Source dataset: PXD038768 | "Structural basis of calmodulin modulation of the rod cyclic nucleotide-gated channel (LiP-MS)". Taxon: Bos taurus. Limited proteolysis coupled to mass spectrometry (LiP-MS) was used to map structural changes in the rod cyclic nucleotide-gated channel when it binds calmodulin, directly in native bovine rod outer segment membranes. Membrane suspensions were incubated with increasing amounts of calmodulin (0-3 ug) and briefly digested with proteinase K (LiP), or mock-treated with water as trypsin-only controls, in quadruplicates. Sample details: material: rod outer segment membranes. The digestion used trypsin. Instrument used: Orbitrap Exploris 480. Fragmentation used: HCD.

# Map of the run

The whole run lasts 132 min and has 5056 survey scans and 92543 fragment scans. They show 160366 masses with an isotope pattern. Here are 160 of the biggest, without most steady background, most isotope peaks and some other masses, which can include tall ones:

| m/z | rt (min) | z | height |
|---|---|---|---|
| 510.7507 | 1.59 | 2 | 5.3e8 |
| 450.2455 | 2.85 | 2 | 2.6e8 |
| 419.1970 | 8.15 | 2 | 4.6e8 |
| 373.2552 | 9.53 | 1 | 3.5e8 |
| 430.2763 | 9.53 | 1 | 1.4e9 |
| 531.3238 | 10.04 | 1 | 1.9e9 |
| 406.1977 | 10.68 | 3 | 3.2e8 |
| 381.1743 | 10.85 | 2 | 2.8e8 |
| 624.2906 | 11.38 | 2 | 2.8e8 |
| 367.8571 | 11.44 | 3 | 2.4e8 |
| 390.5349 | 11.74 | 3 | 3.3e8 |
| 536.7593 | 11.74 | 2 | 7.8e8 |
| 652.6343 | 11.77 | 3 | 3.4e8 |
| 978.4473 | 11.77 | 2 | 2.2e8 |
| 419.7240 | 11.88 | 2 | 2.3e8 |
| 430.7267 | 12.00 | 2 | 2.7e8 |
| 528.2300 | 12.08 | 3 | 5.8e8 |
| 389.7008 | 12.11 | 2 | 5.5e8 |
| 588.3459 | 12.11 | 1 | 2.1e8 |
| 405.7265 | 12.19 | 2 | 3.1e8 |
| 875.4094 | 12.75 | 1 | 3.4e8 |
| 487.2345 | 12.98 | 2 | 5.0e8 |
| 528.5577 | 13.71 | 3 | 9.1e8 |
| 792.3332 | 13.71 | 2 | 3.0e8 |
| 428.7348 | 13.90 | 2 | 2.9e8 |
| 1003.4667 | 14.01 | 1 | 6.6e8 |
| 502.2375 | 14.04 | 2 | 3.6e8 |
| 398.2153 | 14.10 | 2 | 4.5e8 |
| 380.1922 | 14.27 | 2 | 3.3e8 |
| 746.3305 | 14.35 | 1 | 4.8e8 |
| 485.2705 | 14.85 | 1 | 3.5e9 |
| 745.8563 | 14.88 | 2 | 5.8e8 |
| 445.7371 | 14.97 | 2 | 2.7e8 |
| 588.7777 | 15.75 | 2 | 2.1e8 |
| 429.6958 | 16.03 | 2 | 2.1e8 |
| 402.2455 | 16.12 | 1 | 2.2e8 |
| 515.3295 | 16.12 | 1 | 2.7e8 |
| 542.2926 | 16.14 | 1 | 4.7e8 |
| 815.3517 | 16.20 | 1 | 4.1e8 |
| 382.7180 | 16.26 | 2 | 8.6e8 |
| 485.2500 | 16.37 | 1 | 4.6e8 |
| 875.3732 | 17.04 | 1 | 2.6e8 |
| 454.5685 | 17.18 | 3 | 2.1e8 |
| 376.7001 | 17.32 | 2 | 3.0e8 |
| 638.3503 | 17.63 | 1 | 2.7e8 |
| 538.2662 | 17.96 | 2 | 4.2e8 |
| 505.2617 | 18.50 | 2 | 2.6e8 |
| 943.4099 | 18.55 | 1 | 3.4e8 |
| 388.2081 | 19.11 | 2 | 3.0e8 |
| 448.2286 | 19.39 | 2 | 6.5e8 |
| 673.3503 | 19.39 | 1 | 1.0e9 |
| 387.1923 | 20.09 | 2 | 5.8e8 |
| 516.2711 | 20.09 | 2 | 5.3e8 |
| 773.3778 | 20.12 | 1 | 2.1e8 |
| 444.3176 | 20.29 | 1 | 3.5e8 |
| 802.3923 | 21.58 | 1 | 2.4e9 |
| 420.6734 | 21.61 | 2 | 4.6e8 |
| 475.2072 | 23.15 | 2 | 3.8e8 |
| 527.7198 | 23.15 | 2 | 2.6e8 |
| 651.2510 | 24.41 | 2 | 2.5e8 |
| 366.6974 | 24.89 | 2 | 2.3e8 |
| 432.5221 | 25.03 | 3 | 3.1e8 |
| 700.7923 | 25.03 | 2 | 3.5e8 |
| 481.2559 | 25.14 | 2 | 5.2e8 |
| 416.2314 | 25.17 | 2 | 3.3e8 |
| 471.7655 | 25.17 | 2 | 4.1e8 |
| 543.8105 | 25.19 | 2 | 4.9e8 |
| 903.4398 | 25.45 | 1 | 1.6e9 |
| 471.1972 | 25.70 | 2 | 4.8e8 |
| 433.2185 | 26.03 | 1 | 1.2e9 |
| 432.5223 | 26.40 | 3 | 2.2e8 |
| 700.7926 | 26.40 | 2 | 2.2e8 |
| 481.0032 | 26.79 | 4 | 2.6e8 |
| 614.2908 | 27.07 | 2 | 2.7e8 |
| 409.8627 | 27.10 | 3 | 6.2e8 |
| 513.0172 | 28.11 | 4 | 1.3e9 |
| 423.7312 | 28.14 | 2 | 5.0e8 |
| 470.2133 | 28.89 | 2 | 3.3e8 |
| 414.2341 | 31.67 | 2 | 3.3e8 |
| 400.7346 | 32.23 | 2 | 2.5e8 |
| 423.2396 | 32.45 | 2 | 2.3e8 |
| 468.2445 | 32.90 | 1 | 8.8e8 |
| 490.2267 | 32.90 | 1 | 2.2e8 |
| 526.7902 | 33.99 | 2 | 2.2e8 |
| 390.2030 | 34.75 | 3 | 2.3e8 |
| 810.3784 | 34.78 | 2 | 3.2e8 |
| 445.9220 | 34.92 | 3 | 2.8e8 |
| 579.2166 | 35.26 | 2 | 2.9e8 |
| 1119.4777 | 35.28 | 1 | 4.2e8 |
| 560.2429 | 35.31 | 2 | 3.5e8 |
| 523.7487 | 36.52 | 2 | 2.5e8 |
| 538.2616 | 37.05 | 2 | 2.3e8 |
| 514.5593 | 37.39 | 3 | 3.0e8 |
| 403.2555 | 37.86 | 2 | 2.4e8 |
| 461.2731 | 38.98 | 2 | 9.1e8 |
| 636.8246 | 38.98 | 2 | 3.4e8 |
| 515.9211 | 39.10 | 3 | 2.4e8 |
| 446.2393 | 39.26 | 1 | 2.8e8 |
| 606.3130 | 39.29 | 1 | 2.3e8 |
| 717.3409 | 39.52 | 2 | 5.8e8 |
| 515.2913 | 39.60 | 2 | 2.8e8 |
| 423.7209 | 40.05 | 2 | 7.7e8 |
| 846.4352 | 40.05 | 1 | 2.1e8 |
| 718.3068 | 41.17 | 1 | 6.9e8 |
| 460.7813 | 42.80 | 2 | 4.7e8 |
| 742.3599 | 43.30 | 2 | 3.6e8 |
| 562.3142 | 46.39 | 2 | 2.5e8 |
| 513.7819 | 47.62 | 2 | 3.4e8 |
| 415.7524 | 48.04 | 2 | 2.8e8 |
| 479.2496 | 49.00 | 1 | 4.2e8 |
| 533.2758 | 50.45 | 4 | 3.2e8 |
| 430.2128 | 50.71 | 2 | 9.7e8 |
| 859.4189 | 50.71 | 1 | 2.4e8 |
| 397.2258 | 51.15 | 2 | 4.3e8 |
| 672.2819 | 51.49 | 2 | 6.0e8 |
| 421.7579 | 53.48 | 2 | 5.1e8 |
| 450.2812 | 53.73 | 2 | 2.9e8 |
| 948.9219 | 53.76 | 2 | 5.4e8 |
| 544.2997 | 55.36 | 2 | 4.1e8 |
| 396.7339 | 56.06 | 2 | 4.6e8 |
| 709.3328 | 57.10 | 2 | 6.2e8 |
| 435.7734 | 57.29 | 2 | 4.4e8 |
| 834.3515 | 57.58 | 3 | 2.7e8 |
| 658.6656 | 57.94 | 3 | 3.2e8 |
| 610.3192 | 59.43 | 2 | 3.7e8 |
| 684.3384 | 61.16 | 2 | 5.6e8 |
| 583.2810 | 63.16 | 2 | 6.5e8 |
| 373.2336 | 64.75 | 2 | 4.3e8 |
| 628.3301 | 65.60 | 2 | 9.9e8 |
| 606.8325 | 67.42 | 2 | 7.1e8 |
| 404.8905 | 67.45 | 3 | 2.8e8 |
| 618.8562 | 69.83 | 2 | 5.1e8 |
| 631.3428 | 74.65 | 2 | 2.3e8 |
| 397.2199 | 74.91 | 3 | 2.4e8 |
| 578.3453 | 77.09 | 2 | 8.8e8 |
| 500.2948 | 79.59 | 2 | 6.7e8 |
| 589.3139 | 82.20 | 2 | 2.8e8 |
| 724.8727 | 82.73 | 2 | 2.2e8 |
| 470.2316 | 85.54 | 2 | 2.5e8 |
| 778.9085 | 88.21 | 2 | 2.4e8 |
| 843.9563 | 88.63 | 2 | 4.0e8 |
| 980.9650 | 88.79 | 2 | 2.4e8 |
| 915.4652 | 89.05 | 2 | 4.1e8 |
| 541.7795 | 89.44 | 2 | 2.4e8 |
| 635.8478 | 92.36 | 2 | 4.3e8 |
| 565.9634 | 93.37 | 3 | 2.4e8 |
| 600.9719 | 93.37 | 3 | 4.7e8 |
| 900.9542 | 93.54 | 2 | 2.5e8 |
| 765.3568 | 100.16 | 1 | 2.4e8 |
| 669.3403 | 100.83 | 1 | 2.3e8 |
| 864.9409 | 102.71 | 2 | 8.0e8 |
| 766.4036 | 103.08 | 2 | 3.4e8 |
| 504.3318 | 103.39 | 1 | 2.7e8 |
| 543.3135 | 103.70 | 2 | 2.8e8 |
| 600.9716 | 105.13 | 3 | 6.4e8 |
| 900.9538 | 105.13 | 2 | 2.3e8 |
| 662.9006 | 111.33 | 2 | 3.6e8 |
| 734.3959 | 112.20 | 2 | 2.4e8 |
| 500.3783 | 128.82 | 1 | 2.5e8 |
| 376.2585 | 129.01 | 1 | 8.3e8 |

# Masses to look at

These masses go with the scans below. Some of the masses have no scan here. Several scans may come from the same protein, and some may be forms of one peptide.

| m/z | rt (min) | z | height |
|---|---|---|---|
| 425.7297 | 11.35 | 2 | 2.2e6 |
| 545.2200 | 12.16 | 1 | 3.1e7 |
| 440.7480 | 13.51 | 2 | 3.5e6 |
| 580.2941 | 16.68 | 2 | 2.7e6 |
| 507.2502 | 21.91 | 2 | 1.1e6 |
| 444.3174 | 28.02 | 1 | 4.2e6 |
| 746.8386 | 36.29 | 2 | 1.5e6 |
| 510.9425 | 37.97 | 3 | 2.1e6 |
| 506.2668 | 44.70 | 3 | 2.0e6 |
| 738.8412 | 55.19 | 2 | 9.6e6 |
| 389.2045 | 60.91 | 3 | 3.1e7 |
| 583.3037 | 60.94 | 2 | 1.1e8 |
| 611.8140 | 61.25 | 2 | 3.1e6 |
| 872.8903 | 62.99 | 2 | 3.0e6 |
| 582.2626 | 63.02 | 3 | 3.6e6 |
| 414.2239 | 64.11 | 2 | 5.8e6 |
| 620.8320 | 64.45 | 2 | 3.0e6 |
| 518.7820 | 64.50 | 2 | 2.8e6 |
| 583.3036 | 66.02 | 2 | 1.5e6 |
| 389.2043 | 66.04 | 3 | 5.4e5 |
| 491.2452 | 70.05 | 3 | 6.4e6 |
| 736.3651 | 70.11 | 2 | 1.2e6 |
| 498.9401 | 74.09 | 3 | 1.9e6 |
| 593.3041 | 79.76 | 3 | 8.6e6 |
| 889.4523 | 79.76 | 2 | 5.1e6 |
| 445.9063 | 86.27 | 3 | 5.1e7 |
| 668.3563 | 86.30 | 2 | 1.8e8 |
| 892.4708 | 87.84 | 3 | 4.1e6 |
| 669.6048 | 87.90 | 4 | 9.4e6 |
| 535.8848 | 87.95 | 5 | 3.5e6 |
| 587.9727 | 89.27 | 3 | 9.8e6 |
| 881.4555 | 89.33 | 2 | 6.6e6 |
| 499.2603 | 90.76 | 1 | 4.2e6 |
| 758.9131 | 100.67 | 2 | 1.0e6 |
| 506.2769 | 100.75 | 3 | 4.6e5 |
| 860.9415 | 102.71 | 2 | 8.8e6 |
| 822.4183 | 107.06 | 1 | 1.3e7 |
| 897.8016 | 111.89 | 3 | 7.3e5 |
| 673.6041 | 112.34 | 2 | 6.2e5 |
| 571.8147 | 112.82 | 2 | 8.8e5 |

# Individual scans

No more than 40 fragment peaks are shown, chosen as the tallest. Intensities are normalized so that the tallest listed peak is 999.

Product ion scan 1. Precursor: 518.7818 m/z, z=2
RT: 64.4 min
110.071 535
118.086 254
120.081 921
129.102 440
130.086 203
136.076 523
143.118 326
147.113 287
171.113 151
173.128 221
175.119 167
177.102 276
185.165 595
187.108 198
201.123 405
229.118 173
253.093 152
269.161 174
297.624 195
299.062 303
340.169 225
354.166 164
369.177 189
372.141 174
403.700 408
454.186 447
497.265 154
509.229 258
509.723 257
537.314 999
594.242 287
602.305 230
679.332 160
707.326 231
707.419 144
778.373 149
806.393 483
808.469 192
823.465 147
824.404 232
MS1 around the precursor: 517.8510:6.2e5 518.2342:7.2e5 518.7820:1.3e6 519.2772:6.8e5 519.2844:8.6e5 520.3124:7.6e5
Assignments:
* 120.081 = imm(F)
* 185.165 = a2
* 110.071 = imm(H)
* 806.393 = b7
* 403.700 = b7²⁺
* 118.086 = y1
* 824.404 = y7
* 602.305 = b5
Shortlist:
1) VIHDHFGIV	very likely, 95%

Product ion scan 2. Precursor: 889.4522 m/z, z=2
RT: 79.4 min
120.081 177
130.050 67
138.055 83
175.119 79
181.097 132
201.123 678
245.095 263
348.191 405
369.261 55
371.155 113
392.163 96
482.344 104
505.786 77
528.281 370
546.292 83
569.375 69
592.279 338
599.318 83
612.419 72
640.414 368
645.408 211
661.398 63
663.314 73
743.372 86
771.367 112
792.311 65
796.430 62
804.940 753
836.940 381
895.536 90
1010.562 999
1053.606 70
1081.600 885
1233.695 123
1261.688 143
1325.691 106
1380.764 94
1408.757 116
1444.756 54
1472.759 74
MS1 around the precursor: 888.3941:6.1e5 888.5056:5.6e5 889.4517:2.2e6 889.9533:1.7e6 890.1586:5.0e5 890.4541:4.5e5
Assignments:
* 1010.562 = b10
* 1081.600 = b11
* 640.414 = b6
* 120.081 = imm(F)
* 1261.688 = b13-CH4SO
* 1408.757 = b14-CH4SO
* 371.155 = internal PSAD
* 1325.691 = b13
* 482.344 = b4
* 392.163 = internal PM[Oxidation]F
* 895.536 = b9
* 505.786 = b10²⁺
* 1472.759 = b14
* 612.419 = a6
* 1053.606 = a11
* 569.375 = b5
* 369.261 = b3
* 1444.756 = a14
Shortlist:
1) RVIISAPSADAPM[Oxidation]FVMG	very likely, 95%

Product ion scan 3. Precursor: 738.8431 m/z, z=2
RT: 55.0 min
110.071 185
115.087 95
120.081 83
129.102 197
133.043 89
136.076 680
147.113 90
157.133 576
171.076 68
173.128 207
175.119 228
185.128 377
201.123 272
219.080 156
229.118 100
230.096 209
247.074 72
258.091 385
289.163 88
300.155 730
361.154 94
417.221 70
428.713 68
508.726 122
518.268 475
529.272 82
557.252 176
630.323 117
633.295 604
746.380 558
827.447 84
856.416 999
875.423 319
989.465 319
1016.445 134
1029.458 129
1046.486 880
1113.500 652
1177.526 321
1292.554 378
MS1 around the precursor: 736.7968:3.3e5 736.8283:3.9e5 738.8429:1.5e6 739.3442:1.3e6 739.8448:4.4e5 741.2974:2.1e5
Assignments:
* 1046.486 = y9
* 300.155 = b3
* 633.295 = y5
* 157.133 = a2
* 746.380 = y6
* 518.268 = y4
* 1292.554 = y11
* 185.128 = b2
* 1177.526 = y10
* 875.423 = y7
* 989.465 = y8
* 201.123 = internal LD-CO
* 175.119 = y1
* 219.080 = internal DM-CO
* 1029.458 = y9-NH3
* 229.118 = internal LD
* 289.163 = y2
* 247.074 = internal DM
* 417.221 = y3
Shortlist:
1) ALDMGNEIDTQNR	near certain, 99%

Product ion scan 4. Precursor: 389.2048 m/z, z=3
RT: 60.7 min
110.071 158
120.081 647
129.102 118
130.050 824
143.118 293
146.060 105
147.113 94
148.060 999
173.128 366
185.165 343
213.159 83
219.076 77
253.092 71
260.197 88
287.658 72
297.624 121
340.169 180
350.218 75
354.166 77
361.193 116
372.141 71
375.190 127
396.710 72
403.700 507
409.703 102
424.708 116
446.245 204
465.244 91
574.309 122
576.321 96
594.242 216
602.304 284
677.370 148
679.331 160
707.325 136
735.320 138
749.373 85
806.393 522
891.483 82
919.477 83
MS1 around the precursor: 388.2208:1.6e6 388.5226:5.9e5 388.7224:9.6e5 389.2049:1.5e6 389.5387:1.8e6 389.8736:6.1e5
Against scan 1, this peptide measures about 129.04 Da heavier. The peaks in common include that scan's b5, b7 and b7²⁺.
Assignments:
* 148.060 = y1
* 130.050 = y1-H2O
* 120.081 = imm(F)
* 806.393 = b7
* 403.700 = b7²⁺
* 185.165 = a2
* 602.304 = b5
* 110.071 = imm(H)
* 375.190 = b6²⁺
* 574.309 = a5
* 465.244 = b4
* 749.373 = b6
* 919.477 = b8
* 213.159 = b2
* 891.483 = a8
* 350.218 = b3
* 253.092 = internal HD
Shortlist:
1) VIHDHFGIVE	near certain, 99%

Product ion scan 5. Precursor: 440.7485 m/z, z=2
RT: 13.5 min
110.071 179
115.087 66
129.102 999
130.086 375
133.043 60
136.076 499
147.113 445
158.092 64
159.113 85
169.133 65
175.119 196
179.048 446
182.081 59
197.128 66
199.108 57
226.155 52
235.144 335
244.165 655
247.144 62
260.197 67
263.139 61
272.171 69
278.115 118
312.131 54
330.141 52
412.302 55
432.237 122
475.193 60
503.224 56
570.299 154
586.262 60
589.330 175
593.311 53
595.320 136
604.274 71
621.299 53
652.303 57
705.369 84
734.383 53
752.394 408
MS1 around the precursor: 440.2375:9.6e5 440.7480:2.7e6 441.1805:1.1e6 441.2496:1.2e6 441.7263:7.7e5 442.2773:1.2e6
Assignments:
* 129.102 = y1-H2O
* 136.076 = imm(Y)
* 147.113 = y1
* 752.394 = y6
* 130.086 = y1-NH3
* 589.330 = y5
* 432.237 = precursor-NH3²⁺
* 604.274 = b5-NH3
* 260.197 = y2
* 503.224 = b4-NH3
* 312.131 = internal NNT-H2O
* 734.383 = b6
* 621.299 = b5
* 330.141 = internal NNT
Shortlist:
1) KYNNTLK	very likely, 95%

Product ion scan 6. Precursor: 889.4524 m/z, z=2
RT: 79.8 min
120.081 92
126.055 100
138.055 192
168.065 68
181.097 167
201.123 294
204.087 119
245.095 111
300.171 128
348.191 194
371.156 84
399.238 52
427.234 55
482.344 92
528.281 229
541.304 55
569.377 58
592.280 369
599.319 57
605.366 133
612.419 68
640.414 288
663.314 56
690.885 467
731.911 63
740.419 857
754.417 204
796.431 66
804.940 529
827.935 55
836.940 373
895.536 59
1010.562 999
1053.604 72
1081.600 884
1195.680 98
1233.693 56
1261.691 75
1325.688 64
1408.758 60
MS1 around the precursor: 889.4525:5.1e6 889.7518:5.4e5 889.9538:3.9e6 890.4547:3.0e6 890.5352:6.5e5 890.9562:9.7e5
Same precursor as scan 2 and at about the same time. The peaks in common include that scan's b4, b5, b6, b9, b10, b11 and b13.
Assignments:
* 1010.562 = b10
* 1081.600 = b11
* 640.414 = b6
* 120.081 = imm(F)
* 482.344 = b4
* 371.156 = internal PSAD
* 1261.691 = b13-CH4SO
* 1053.604 = a11
* 612.419 = a6
* 1325.688 = b13
* 1408.758 = b14-CH4SO
* 895.536 = b9
* 569.377 = b5
* 541.304 = b11²⁺
Shortlist:
1) RVIISAPSADAPM[Oxidation]FVMG	likely, 80%
2) RVIISAPSADAPMFVM[Oxidation]G	long shot, 5%
3) something else	long shot, 15%

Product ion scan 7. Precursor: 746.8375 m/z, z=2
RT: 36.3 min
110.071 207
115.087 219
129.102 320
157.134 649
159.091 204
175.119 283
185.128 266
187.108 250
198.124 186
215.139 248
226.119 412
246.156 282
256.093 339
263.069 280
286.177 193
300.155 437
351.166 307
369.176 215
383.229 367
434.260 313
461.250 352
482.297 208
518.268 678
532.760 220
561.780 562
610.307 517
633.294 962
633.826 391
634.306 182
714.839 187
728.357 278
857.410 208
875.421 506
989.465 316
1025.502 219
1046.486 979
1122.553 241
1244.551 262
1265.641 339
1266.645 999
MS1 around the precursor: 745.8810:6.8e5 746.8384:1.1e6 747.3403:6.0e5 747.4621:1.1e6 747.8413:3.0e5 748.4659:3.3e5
Relative to scan 3, the neutral mass is about 15.99 Da heavier. Shared peaks include scan 3's b2, b3, y1, y4, y5, y7, y8 and y9.
Assignments:
* 1046.486 = y9
* 633.294 = y5
* 518.268 = y4
* 157.134 = a2
* 875.421 = y7
* 300.155 = b3
* 989.465 = y8
* 175.119 = y1
* 185.128 = b2
* 1244.551 = y11-CH4SO
* 857.410 = y7-H2O
* 714.839 = precursor-CH4SO²⁺
Shortlist:
1) ALDM[Oxidation]GNEIDTQNR	near certain, 99%

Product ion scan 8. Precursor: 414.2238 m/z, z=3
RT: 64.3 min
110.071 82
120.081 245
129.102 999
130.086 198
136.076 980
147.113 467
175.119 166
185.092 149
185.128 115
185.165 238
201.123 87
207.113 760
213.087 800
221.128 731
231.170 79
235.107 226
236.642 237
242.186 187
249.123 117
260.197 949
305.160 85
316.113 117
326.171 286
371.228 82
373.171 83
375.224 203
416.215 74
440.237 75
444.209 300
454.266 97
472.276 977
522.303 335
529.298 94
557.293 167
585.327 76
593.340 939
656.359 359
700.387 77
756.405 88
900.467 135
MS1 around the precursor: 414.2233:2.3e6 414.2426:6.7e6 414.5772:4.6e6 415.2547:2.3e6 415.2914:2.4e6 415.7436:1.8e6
Assignments:
* 120.081 = imm(F)
* 175.119 = y1
* 110.071 = imm(H)
* 700.387 = y5
* 440.237 = y3
Shortlist:
1) NQLGQFLQHR	long shot, 30%
2) RNMLKGQHEK	long shot, 5%
3) something else	likely, 65%

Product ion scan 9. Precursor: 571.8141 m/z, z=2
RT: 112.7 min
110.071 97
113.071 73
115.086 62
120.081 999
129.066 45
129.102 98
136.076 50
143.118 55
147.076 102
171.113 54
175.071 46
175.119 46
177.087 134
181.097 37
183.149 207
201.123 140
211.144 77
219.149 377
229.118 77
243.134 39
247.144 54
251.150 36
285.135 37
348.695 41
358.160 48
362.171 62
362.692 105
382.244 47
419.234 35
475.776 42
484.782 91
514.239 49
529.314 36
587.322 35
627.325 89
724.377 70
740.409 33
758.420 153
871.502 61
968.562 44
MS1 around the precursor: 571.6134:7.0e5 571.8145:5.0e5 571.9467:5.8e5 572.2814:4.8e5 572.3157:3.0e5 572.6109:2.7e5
Assignments:
* 120.081 = imm(F)
* 183.149 = internal PL-CO
* 758.420 = y6
* 147.076 = a2
* 110.071 = imm(H)
* 484.782 = y8²⁺
* 211.144 = internal PL
* 724.377 = internal PLTQFH
* 871.502 = y7
* 514.239 = internal TQFH
* 382.244 = y3
* 175.071 = b2
* 968.562 = y8
* 475.776 = y8-H2O²⁺
* 285.135 = internal FH
* 251.150 = internal HL
* 529.314 = y4
* 587.322 = internal PLTQF
* 740.409 = y6-H2O
Shortlist:
1) SSPLTQFHLL	near certain, 99%

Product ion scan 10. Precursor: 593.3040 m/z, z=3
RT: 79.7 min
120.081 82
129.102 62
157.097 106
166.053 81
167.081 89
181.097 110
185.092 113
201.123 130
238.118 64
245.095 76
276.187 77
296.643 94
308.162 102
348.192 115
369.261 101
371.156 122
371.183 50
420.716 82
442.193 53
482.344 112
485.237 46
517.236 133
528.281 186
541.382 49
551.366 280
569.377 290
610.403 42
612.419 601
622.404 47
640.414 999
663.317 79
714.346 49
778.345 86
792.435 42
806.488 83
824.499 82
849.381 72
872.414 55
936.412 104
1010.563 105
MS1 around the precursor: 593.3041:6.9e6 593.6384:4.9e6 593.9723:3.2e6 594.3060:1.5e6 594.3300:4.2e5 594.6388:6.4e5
Assignments:
* 640.414 = b6
* 612.419 = a6
* 569.377 = b5
* 551.366 = b5-H2O
* 201.123 = internal IS
* 371.156 = internal PSAD
* 185.092 = internal PS
* 482.344 = b4
* 157.097 = internal PS-CO
* 1010.563 = b10
* 369.261 = b3
* 167.081 = internal PS-H2O
* 806.488 = b8-H2O
* 120.081 = b2-NH3²⁺
* 824.499 = b8
* 276.187 = b5-H2O²⁺
* 442.193 = internal PSADA
* 541.382 = a5
* 622.404 = b6-H2O
Shortlist:
1) RVIISAPSADAPMFVM[Oxidation]G	toss-up, 45%
2) RVIISAPSADAPM[Oxidation]FVMG	toss-up, 45%

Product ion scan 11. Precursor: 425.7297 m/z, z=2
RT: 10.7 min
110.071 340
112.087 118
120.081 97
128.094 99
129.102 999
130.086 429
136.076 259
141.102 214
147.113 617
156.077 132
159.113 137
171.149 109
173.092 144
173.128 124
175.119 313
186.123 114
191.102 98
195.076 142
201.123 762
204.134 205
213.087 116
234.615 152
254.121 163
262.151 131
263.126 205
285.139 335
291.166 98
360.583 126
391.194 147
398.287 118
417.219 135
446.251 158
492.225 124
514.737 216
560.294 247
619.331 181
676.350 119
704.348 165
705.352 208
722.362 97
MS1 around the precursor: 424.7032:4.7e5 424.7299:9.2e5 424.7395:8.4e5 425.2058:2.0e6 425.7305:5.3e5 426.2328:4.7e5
Assignments:
* 129.102 = y1-H2O
* 147.113 = y1
* 130.086 = y1-NH3
* 560.294 = b5
* 204.134 = y2
* 704.348 = b7
* 446.251 = b4
* 417.219 = precursor-NH3²⁺
* 676.350 = a7
* 112.087 = imm(R-NH3)
* 186.123 = y2-H2O
* 291.166 = y3
* 120.081 = imm(F)
Shortlist:
1) RAAFNSGK	near certain, 98%

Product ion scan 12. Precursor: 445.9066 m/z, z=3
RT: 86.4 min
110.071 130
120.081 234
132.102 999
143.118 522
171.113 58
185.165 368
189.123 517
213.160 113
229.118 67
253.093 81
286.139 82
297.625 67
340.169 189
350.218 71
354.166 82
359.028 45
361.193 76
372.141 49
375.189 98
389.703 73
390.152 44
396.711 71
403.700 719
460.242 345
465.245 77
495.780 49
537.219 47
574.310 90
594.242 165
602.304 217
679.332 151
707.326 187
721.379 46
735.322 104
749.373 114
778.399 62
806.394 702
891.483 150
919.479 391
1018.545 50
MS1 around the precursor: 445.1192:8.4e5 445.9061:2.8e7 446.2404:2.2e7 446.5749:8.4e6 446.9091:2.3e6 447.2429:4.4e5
Against scan 4, the neutral mass is about 170.11 Da heavier. Shared peaks include scan 4's b3, b4, b5, b6, b6²⁺, b7, b7²⁺ and b8.
Assignments:
* 132.102 = y1
* 403.700 = b7²⁺
* 806.394 = b7
* 189.123 = y2
* 919.479 = b8
* 185.165 = a2
* 460.242 = b8²⁺
* 120.081 = imm(F)
* 602.304 = b5
* 891.483 = a8
* 110.071 = imm(H)
* 749.373 = b6
* 213.160 = b2
* 375.189 = b6²⁺
* 574.310 = a5
* 286.139 = internal VEG
* 253.093 = internal HD
* 465.245 = b4
* 350.218 = b3
* 229.118 = internal VE
* 778.399 = a7
* 171.113 = y2-H2O
* 1018.545 = b9
* 537.219 = internal HDHF
* 721.379 = a6
* 390.152 = internal HDH
Shortlist:
1) VIHDHFGIVEGL	near certain, 99%

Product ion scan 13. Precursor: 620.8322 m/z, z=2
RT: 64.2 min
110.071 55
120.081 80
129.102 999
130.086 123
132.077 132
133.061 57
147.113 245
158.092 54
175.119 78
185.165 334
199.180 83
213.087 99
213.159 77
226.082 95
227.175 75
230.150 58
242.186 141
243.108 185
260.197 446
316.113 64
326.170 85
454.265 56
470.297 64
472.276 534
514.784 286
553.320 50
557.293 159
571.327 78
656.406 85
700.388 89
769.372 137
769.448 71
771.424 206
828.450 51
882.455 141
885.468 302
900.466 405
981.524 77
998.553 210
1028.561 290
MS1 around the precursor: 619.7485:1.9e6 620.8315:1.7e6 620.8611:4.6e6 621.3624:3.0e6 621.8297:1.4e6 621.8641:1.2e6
Assignments:
* 885.468 = y7
* 998.553 = y8
* 243.108 = b2
* 226.082 = b2-NH3
* 700.388 = y5
* 120.081 = imm(F)
* 175.119 = y1
* 981.524 = y8-NH3
* 110.071 = imm(H)
* 158.092 = y1-NH3
* 828.450 = y6
* 553.320 = y4
Shortlist:
1) NQLGQFLQHR	near certain, 99%

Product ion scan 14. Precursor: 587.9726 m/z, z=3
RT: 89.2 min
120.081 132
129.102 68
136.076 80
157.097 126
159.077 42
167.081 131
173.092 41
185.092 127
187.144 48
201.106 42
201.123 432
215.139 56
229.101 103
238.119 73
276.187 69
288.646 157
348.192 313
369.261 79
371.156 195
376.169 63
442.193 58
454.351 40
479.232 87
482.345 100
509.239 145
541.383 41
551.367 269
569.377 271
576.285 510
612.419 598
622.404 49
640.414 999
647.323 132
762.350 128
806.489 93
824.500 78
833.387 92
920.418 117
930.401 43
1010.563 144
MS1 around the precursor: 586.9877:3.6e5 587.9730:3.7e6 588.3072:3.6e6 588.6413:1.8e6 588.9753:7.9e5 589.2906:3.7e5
Compared with scan 2, the neutral mass is about 15.99 Da lighter. Shared peaks include that scan's b3, b4, b5, b6 and b10.
Assignments:
* 640.414 = b6
* 612.419 = a6
* 569.377 = b5
* 551.367 = b5-H2O
* 371.156 = internal PSAD
* 1010.563 = b10
* 120.081 = b2-NH3²⁺
* 482.345 = b4
* 806.489 = b8-H2O
* 369.261 = b3
* 824.500 = b8
* 276.187 = b5-H2O²⁺
* 376.169 = internal PMF
* 442.193 = internal PSADA
* 622.404 = b6-H2O
* 541.383 = a5
* 454.351 = a4
Shortlist:
1) RVIISAPSADAPMFVMG	very likely, 90%

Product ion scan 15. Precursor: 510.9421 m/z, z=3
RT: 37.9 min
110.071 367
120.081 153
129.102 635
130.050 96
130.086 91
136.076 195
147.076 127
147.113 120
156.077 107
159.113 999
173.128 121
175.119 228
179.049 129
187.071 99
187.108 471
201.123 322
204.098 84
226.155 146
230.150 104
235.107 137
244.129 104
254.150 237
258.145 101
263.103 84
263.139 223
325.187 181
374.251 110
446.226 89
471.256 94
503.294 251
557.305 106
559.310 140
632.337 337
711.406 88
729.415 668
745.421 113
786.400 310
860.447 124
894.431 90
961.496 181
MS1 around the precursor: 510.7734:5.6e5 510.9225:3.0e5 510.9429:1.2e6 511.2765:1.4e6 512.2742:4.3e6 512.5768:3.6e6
Assignments:
* 632.337 = y5
* 786.400 = b8
* 503.294 = y4
* 175.119 = y1
* 961.496 = y8
* 860.447 = y7
* 745.421 = y6
* 374.251 = y3
* 471.256 = b5
Shortlist:
1) KGPSTVTDLEEAKR	near certain, 99%

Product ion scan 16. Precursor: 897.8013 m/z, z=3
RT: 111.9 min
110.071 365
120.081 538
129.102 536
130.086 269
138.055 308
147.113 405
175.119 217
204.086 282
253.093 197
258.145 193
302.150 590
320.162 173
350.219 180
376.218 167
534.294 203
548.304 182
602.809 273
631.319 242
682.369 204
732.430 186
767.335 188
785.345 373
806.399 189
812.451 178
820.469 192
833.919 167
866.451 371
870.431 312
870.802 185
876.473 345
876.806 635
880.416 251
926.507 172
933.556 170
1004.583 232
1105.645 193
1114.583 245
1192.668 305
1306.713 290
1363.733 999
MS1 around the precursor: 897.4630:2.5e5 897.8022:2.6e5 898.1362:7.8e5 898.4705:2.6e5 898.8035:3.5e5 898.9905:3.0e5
Assignments:
* 876.806 = precursor-CH4SO³⁺ iso1
* 120.081 = imm(F)
* 129.102 = y1-H2O
* 147.113 = y1
* 110.071 = imm(H)
* 876.473 = precursor-CH4SO³⁺
* 602.809 = b11²⁺
* 130.086 = y1-NH3
* 258.145 = y2-NH3
* 806.399 = b7
* 732.430 = y7
* 548.304 = y5
* 350.219 = b3
* 926.507 = y8
* 376.218 = y3
* 833.919 = b15²⁺
Shortlist:
1) VIHDHFGIVEGLM[Oxidation]TTVH[Carbamidomethyl]AITATQK	long shot, 35%
2) something else	likely, 65%

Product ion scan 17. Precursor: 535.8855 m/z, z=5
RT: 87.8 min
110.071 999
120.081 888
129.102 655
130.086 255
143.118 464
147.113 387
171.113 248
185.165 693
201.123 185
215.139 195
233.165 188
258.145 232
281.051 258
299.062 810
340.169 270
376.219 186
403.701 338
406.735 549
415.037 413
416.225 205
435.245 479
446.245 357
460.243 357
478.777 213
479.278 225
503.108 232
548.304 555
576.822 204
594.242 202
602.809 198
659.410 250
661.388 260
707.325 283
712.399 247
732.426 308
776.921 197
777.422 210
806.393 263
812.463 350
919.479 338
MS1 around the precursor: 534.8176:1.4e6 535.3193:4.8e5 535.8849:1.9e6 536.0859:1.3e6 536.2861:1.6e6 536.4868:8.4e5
Assignments: no assignments
Shortlist: unknown

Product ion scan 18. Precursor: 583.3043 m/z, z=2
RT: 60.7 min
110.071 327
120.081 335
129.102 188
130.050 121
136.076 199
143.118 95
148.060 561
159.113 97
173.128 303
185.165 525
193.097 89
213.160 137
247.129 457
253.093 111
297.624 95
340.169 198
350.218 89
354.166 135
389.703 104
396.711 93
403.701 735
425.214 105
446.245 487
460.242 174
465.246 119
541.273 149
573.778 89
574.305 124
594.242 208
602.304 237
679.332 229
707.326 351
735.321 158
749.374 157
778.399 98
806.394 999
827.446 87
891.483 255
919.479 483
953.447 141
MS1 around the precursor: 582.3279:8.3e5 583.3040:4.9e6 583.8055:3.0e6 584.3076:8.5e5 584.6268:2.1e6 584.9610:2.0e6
Same neutral mass as scan 4, in a different charge state and at about the same time. The peaks in common include scan 4's b3, b4, b5, b6, b7, b7²⁺, b8 and y1.
Assignments:
* 806.394 = b7
* 403.701 = b7²⁺
* 148.060 = y1
* 185.165 = a2
* 919.479 = b8
* 247.129 = y2
* 120.081 = imm(F)
* 110.071 = imm(H)
* 891.483 = a8
* 602.304 = b5
* 460.242 = b8²⁺
* 749.374 = b6
* 953.447 = y8
* 213.160 = b2
* 130.050 = y1-H2O
* 465.246 = b4
* 253.093 = internal HD
* 778.399 = a7
* 350.218 = b3
Shortlist:
1) VIHDHFGIVE	near certain, 99%

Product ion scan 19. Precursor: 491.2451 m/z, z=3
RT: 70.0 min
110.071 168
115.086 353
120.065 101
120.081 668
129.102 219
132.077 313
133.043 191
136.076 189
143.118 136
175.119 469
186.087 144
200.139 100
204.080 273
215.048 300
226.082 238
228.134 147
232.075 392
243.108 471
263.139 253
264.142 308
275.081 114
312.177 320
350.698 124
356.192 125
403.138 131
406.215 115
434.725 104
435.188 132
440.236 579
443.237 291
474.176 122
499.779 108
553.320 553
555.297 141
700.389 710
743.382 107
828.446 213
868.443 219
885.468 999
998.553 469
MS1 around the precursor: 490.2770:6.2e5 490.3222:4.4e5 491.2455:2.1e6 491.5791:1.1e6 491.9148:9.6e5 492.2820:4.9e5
Against scan 13, the neutral mass is about 231.06 Da heavier. Recurring here: scan 13's y1, y4, y5, y6, y7 and y8. Shifted by that mass: that scan's b2 to 474.176 (b4 here).
Assignments:
* 885.468 = y7
* 700.389 = y5
* 120.081 = imm(F)
* 440.236 = y3
* 553.320 = y4
* 243.108 = internal NQ
* 175.119 = y1
* 998.553 = y8
* 232.075 = b2
* 312.177 = y2
* 443.237 = y7²⁺
* 204.080 = a2
* 868.443 = y7-NH3
* 828.446 = y6
* 133.043 = imm(C(cam))
* 110.071 = imm(H)
* 186.087 = internal GQ
* 555.297 = y9-NH3²⁺
* 403.138 = internal C[Carbamidomethyl]NQ
* 356.192 = internal NQL
* 350.698 = y5²⁺
* 474.176 = b4
* 406.215 = y6-NH3²⁺
* 275.081 = internal C[Carbamidomethyl]N
* 499.779 = y8²⁺
* 434.725 = y7-NH3²⁺
Shortlist:
1) AC[Carbamidomethyl]NQLGQFLQHR	near certain, 99%

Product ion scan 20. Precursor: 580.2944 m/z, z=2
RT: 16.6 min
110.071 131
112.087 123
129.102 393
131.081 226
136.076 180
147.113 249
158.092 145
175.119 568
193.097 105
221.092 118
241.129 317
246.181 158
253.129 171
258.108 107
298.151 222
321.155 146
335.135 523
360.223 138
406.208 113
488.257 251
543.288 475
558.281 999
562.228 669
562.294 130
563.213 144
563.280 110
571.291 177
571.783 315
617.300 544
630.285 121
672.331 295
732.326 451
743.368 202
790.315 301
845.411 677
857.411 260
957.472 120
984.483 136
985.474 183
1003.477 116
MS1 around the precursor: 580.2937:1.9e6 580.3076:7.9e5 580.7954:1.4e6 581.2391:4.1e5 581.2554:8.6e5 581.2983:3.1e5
Assignments:
* 845.411 = y7
* 175.119 = y1
* 617.300 = y5
* 543.288 = b4
* 732.326 = y6
* 571.783 = precursor-NH3²⁺
* 672.331 = b5
* 857.411 = b7
* 488.257 = y4
* 131.081 = a1
* 298.151 = b2-NH3
* 743.368 = b6
* 985.474 = b8
* 571.291 = precursor-H2O²⁺
* 158.092 = y1-NH3
* 984.483 = y8-NH3
* 112.087 = imm(R-NH3)
* 957.472 = a8
Shortlist:
1) [Carbamidomethyl]-TRIDEANQR	likely, 70%
2) something else	long shot, 30%

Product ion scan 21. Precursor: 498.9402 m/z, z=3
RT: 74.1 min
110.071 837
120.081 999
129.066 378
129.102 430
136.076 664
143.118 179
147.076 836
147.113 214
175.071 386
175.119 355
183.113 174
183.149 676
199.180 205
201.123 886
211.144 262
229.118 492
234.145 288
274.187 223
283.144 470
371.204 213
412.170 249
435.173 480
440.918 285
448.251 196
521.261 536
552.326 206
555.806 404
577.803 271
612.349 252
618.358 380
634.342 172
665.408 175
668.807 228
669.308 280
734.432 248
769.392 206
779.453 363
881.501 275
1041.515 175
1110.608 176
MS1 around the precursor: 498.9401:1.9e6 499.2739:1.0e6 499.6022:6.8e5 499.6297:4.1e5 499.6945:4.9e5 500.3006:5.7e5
Against scan 9, this peptide measures about 352.19 Da heavier. The peaks in common include scan 9's b2. Shifted by that mass: that scan's y3 to 734.432 (y6 here), y4 to 881.501 (y7 here), y6 to 1110.608 (y9 here).
Assignments:
* 120.081 = imm(F)
* 110.071 = imm(H)
* 147.076 = a2
* 129.102 = y1-H2O
* 555.806 = y9²⁺
* 175.071 = b2
* 234.145 = y2
* 440.918 = y11³⁺
* 881.501 = y7
* 612.349 = y10²⁺
* 734.432 = y6
* 147.113 = y1
* 371.204 = y3
* 1110.608 = y9
Shortlist:
1) SSPLTQFHLLHSK	near certain, 99%

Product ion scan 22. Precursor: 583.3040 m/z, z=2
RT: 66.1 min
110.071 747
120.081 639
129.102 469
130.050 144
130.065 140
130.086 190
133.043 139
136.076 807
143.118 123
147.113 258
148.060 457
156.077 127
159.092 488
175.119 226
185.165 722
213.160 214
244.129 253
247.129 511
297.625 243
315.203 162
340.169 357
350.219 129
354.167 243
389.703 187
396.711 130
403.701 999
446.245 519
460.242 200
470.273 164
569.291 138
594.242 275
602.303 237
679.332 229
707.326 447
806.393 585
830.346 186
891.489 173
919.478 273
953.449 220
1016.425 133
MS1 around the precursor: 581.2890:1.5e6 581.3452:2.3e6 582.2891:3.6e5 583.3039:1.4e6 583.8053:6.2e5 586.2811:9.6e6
The same precursor as scan 18, but 5 min later. Recurring here: scan 18's b5, b7, b7²⁺, b8, b8²⁺, y1, y2 and y8.
Assignments:
* 403.701 = b7²⁺
* 110.071 = imm(H)
* 185.165 = a2
* 120.081 = imm(F)
* 806.393 = b7
* 247.129 = y2
* 148.060 = y1
* 919.478 = b8
* 602.303 = b5
* 953.449 = y8
* 213.160 = b2
* 460.242 = b8²⁺
* 891.489 = a8
* 130.050 = y1-H2O
* 350.219 = b3
Shortlist:
1) VIHDHFGIVE	near certain, 99%

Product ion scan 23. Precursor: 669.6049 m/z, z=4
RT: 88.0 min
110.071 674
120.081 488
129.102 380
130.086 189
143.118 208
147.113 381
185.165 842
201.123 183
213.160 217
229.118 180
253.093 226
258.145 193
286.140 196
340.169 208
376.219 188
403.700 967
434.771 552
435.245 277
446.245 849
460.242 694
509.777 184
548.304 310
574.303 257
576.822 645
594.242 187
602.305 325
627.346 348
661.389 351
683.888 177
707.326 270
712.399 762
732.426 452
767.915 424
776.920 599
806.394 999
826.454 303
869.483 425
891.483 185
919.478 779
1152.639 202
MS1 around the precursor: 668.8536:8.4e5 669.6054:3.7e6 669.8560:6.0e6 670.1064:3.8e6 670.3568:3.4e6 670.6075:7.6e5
Assignments: no assignments
Shortlist: none found

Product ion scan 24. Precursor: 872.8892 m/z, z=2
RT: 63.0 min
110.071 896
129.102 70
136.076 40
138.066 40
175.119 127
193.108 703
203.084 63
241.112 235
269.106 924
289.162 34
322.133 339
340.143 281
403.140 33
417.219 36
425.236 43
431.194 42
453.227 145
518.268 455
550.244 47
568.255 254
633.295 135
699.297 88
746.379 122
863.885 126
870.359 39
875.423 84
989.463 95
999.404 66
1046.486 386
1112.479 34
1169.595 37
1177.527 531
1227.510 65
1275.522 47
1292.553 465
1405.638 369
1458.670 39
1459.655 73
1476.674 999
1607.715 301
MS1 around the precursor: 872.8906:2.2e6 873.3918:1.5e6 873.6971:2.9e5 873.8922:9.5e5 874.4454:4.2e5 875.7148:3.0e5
Relative to scan 3, the neutral mass is about 268.09 Da heavier. Shared peaks include that scan's y4, y5, y6, y7, y8, y9, y10 and y11. Moved by the same mass: that scan's b2 to 453.227 (b4 here), b3 to 568.255 (b5 here).
Assignments:
* 1476.674 = y13
* 269.106 = b2
* 110.071 = imm(H)
* 1177.527 = y10
* 1292.553 = y11
* 518.268 = y4
* 1046.486 = y9
* 1405.638 = y12
* 322.133 = b3-H2O
* 1607.715 = y14
* 340.143 = b3
* 568.255 = b5
* 241.112 = a2
* 453.227 = b4
* 633.295 = y5
* 175.119 = y1
* 863.885 = precursor-H2O²⁺
* 746.379 = y6
* 989.463 = y8
* 699.297 = b6
* 875.423 = y7
* 1459.655 = y13-NH3
* 999.404 = b9
* 1227.510 = b11
* 203.084 = internal MA
* 1275.522 = y11-NH3
* 550.244 = b5-H2O
* 425.236 = a4
* 431.194 = internal MALD
* 1458.670 = y13-H2O
* 870.359 = b8
* 417.219 = y3
* 1112.479 = b10
* 289.162 = y2
Shortlist:
1) HMALDMGNEIDTQNR	near certain, 99%

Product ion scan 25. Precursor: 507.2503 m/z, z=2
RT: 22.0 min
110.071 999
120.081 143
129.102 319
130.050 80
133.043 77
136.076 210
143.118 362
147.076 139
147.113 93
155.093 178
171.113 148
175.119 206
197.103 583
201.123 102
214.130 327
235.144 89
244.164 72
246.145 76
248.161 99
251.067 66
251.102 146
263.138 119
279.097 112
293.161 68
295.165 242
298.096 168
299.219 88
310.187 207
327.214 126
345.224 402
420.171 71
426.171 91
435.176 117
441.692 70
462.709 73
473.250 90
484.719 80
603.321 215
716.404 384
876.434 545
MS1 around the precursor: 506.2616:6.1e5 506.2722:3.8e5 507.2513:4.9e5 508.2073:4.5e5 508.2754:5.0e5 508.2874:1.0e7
Assignments:
* 110.071 = imm(H)
* 876.434 = y8
* 716.404 = y7
* 603.321 = y6
* 175.119 = y1
* 298.096 = b2
* 133.043 = imm(C(cam))
* 293.161 = y6-H2O²⁺
Shortlist:
1) HC[Carbamidomethyl]IANVGSR	near certain, 99%

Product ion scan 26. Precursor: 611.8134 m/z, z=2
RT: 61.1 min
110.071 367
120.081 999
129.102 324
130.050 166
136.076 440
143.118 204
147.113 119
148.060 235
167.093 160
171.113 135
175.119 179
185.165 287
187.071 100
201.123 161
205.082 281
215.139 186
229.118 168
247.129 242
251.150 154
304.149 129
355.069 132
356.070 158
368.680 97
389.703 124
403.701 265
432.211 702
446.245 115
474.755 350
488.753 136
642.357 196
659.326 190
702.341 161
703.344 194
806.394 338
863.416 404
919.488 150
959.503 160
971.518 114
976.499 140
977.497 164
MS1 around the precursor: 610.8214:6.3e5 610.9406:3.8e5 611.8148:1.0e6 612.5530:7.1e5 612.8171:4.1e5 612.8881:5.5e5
Compared with scan 18, this peptide measures about 57.02 Da heavier. Shared peaks include scan 18's b7 and b7²⁺. Moved by the same mass: scan 18's y1 to 205.082 (y2 here), y2 to 304.149 (y3 here).
Assignments:
* 120.081 = imm(F)
* 110.071 = imm(H)
* 806.394 = b7
* 185.165 = a2
* 205.082 = y2
* 403.701 = b7²⁺
* 304.149 = y3
* 187.071 = y2-H2O
Shortlist:
1) VIHDHFGIVEG	toss-up, 50%
2) something else	toss-up, 50%

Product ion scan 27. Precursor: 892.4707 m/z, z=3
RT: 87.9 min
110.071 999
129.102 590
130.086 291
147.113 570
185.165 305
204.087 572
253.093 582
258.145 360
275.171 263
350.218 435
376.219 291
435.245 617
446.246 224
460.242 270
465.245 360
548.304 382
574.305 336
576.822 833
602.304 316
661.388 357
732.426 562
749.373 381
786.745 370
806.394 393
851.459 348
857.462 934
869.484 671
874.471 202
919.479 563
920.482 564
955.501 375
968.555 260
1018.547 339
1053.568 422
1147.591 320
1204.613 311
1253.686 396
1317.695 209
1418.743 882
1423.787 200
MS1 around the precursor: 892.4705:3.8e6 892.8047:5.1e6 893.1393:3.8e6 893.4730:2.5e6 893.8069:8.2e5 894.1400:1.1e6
Assignments: no assignments
Shortlist: no confident match

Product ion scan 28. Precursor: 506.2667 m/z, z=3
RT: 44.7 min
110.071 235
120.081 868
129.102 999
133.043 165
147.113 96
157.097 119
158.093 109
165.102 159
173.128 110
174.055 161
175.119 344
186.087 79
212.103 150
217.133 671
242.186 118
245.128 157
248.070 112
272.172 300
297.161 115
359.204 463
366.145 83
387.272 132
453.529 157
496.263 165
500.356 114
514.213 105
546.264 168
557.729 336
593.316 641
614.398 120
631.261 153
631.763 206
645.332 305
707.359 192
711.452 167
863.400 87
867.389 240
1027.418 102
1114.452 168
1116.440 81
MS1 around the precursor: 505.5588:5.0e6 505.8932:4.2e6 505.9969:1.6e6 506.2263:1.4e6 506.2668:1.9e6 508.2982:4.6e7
Assignments:
* 175.119 = y1
* 110.071 = imm(H)
* 711.452 = y6
* 387.272 = y3
* 614.398 = y5
* 500.356 = y4
* 173.128 = a2
* 158.093 = y1-NH3
Shortlist:
1) VTHHDSEPNLLVR	very likely, 90%

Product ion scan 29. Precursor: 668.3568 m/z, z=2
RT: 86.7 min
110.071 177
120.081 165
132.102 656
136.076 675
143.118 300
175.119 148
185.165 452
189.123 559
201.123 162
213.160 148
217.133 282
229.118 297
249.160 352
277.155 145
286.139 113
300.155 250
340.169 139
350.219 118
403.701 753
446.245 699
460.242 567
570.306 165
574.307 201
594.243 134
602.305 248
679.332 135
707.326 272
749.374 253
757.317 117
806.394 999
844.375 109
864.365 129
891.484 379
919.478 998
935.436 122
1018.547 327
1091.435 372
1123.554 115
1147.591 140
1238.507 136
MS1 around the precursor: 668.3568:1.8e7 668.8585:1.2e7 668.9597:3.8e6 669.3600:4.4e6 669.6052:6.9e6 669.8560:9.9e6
The same neutral mass as scan 12, in a different charge state and at about the same time. The peaks in common include that scan's b6, b7, b7²⁺, b8, b8²⁺, b9, y1 and y2.
Assignments:
* 806.394 = b7
* 919.478 = b8
* 403.701 = b7²⁺
* 132.102 = y1
* 460.242 = b8²⁺
* 189.123 = y2
* 185.165 = a2
* 891.484 = a8
* 1018.547 = b9
* 229.118 = internal VE
* 749.374 = b6
* 300.155 = y3-H2O
* 602.305 = b5
* 574.307 = a5
* 110.071 = imm(H)
* 120.081 = imm(F)
* 201.123 = internal VE-CO
* 213.160 = b2
* 1147.591 = b10
* 350.219 = b3
* 1123.554 = y10
* 286.139 = internal VEG
Shortlist:
1) VIHDHFGIVEGL	near certain, 99%

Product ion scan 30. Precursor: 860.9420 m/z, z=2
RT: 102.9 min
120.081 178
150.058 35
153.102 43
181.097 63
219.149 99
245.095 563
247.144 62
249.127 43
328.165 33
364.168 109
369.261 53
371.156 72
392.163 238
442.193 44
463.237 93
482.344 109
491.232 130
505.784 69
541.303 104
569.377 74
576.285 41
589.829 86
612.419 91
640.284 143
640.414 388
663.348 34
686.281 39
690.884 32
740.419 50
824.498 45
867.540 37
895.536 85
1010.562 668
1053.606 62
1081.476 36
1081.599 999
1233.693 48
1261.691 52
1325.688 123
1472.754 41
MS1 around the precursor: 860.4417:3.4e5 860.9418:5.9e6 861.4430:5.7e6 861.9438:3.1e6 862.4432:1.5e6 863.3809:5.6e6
Compared with scan 2, this peptide measures about 57.02 Da lighter. Shared peaks include scan 2's b5, b6, b9, b10, b10²⁺, b11, b13 and b14.
Assignments:
* 1081.599 = b11
* 1010.562 = b10
* 245.095 = internal PM[Oxidation]
* 640.414 = b6
* 392.163 = internal PM[Oxidation]F
* 120.081 = imm(F)
* 640.284 = y5
* 491.232 = internal PM[Oxidation]FV
* 1325.688 = b13
* 482.344 = b4
* 541.303 = b11²⁺
* 219.149 = internal FV-CO
* 612.419 = a6
* 589.829 = b12²⁺
* 895.536 = b9
* 569.377 = b5
* 371.156 = internal PSAD
* 505.784 = b10²⁺
* 247.144 = internal FV
* 1053.606 = a11
* 369.261 = b3
* 1261.691 = b13-CH4SO
* 824.498 = b8
* 442.193 = internal PSADA
* 249.127 = y2
* 576.285 = y5-CH4SO
* 1472.754 = b14
* 867.540 = a9
* 1081.476 = y10
* 150.058 = y1
* 663.348 = b13²⁺
Shortlist:
1) RVIISAPSADAPM[Oxidation]FVM	near certain, 99%

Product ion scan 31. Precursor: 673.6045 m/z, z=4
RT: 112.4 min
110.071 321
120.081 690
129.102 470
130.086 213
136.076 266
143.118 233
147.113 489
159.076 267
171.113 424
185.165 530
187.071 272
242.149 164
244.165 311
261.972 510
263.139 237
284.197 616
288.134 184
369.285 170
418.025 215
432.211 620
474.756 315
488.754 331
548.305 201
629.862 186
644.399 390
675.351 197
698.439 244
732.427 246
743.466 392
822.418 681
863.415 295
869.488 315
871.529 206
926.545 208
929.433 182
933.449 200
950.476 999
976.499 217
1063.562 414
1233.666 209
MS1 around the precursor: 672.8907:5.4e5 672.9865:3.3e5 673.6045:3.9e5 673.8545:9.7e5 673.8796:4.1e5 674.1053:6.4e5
Assignments:
* 120.081 = imm(F)
* 432.211 = b7²⁺
* 185.165 = a2
* 147.113 = y1
* 129.102 = y1-H2O
* 488.754 = b8²⁺
* 110.071 = imm(H)
* 869.488 = y8
* 863.415 = b7
* 732.427 = y7
* 976.499 = b8
* 130.086 = y1-NH3
* 548.305 = y5
Shortlist:
1) VIH[Carbamidomethyl]DHFGIVEGLM[Oxidation]TTVHAITATQK	long shot, 15%
2) VIHDH[Carbamidomethyl]FGIVEGLM[Oxidation]TTVHAITATQK	long shot, 15%
3) something else	likely, 70%

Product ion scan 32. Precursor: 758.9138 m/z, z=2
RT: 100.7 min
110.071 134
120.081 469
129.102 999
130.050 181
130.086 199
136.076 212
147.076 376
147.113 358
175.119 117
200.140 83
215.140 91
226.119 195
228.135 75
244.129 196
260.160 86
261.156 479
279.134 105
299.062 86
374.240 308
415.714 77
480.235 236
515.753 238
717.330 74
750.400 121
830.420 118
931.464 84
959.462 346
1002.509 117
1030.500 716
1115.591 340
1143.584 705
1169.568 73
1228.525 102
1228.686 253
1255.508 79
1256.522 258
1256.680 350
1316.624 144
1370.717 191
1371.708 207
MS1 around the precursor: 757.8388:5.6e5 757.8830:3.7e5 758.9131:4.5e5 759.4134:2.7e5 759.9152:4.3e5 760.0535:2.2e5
Assignments:
* 129.102 = y1-H2O
* 1030.500 = b9
* 1143.584 = b10
* 261.156 = y2
* 147.113 = y1
* 959.462 = b8
* 1115.591 = a10
* 374.240 = y3
* 515.753 = b9²⁺
* 480.235 = b8²⁺
* 130.086 = y1-NH3
* 244.129 = y2-NH3
* 1370.717 = b12
* 750.400 = precursor-NH3²⁺
* 830.420 = b7
* 1002.509 = a9
* 215.140 = internal LT
* 931.464 = a8
* 200.140 = internal LN-CO
* 415.714 = b7²⁺
* 228.135 = internal LN
* 717.330 = b6
Shortlist:
1) GRLTEC[Carbamidomethyl]LEAILNK	near certain, 99%

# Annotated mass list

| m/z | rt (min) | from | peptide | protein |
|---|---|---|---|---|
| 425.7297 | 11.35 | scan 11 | RAAFNSGK | GAPDH |
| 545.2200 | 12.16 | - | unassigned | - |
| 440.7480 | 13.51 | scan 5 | KYNNTLK | GAPDH |
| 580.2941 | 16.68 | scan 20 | [Carbamidomethyl]-TRIDEANQR (uncertain) | SNAP25, if the peptide is right |
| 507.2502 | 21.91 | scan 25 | HC[Carbamidomethyl]IANVGSR | AP2A2 |
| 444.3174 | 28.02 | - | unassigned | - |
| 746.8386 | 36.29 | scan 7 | ALDM[Oxidation]GNEIDTQNR | SNAP25 |
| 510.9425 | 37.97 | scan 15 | KGPSTVTDLEEAKR | AP2A2 |
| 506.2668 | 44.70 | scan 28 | VTHHDSEPNLLVR | AP2A2 |
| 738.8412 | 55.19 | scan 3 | ALDMGNEIDTQNR | SNAP25 |
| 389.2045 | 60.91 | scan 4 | VIHDHFGIVE | GAPDH |
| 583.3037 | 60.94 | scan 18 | VIHDHFGIVE | GAPDH |
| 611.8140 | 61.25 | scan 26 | VIHDHFGIVEG (uncertain) | GAPDH, if the peptide is right |
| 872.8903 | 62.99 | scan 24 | HMALDMGNEIDTQNR | SNAP25 |
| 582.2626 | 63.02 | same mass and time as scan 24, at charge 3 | HMALDMGNEIDTQNR | SNAP25 |
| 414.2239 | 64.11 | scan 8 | NQLGQFLQHR (only a guess) | AP2A2, if the peptide is right |
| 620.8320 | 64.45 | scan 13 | NQLGQFLQHR | AP2A2 |
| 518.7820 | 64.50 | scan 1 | VIHDHFGIV | GAPDH |
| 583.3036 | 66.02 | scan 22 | VIHDHFGIVE | GAPDH |
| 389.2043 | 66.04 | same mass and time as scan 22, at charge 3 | VIHDHFGIVE | GAPDH |
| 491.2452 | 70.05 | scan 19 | AC[Carbamidomethyl]NQLGQFLQHR | AP2A2 |
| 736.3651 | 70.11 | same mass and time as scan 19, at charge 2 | AC[Carbamidomethyl]NQLGQFLQHR | AP2A2 |
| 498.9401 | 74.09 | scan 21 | SSPLTQFHLLHSK | AP2A2 |
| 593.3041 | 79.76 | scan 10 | RVIISAPSADAPMFVM[Oxidation]G (site uncertain) | GAPDH |
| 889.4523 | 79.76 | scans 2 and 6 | RVIISAPSADAPM[Oxidation]FVMG | GAPDH |
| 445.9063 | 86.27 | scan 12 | VIHDHFGIVEGL | GAPDH |
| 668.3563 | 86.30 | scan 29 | VIHDHFGIVEGL | GAPDH |
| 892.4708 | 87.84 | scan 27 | unassigned | - |
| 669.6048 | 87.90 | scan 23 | unassigned | - |
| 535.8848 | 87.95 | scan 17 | unassigned | - |
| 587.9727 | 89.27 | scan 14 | RVIISAPSADAPMFVMG | GAPDH |
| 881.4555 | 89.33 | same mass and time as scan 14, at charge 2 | RVIISAPSADAPMFVMG | GAPDH |
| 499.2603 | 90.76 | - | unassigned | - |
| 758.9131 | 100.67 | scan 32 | GRLTEC[Carbamidomethyl]LEAILNK | AP2A2 |
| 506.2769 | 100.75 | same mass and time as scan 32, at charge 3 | GRLTEC[Carbamidomethyl]LEAILNK | AP2A2 |
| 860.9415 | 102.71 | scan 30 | RVIISAPSADAPM[Oxidation]FVM | GAPDH |
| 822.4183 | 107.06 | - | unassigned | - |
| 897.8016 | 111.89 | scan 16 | VIHDHFGIVEGLM[Oxidation]TTVH[Carbamidomethyl]AITATQK (only a guess) | GAPDH, if the peptide is right |
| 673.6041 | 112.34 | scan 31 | VIH[Carbamidomethyl]DHFGIVEGLM[Oxidation]TTVHAITATQK (only a guess) | GAPDH, if the peptide is right |
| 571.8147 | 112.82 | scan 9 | SSPLTQFHLL | AP2A2 |

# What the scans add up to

- Scans 1, 2, 4, 5, 6, 10, 11, 12, 14, 18, 22, 29 and 30: 7 peptides of Glyceraldehyde-3-phosphate dehydrogenase (GAPDH, P10096). These scans cover residues 18-25, 116-132, 137-143 and 161-172 of its 333 residues. Scans 16, 26 and 31 may belong here too.
- Scans 3, 7 and 24: 2 peptides of Synaptosomal-associated protein 25 (SNAP25, Q17QQ3). These scans cover residues 162-176 of its 206 residues. Scan 20 may belong here too.
- Scans 9, 13, 15, 19, 21, 25, 28 and 32: 8 peptides of AP-2 complex subunit alpha-2 (AP2A2, Q0VCK5). These scans cover residues 133-141, 278-290, 317-341, 517-529 and 620-633 of its 938 residues. Scan 8 may belong here too.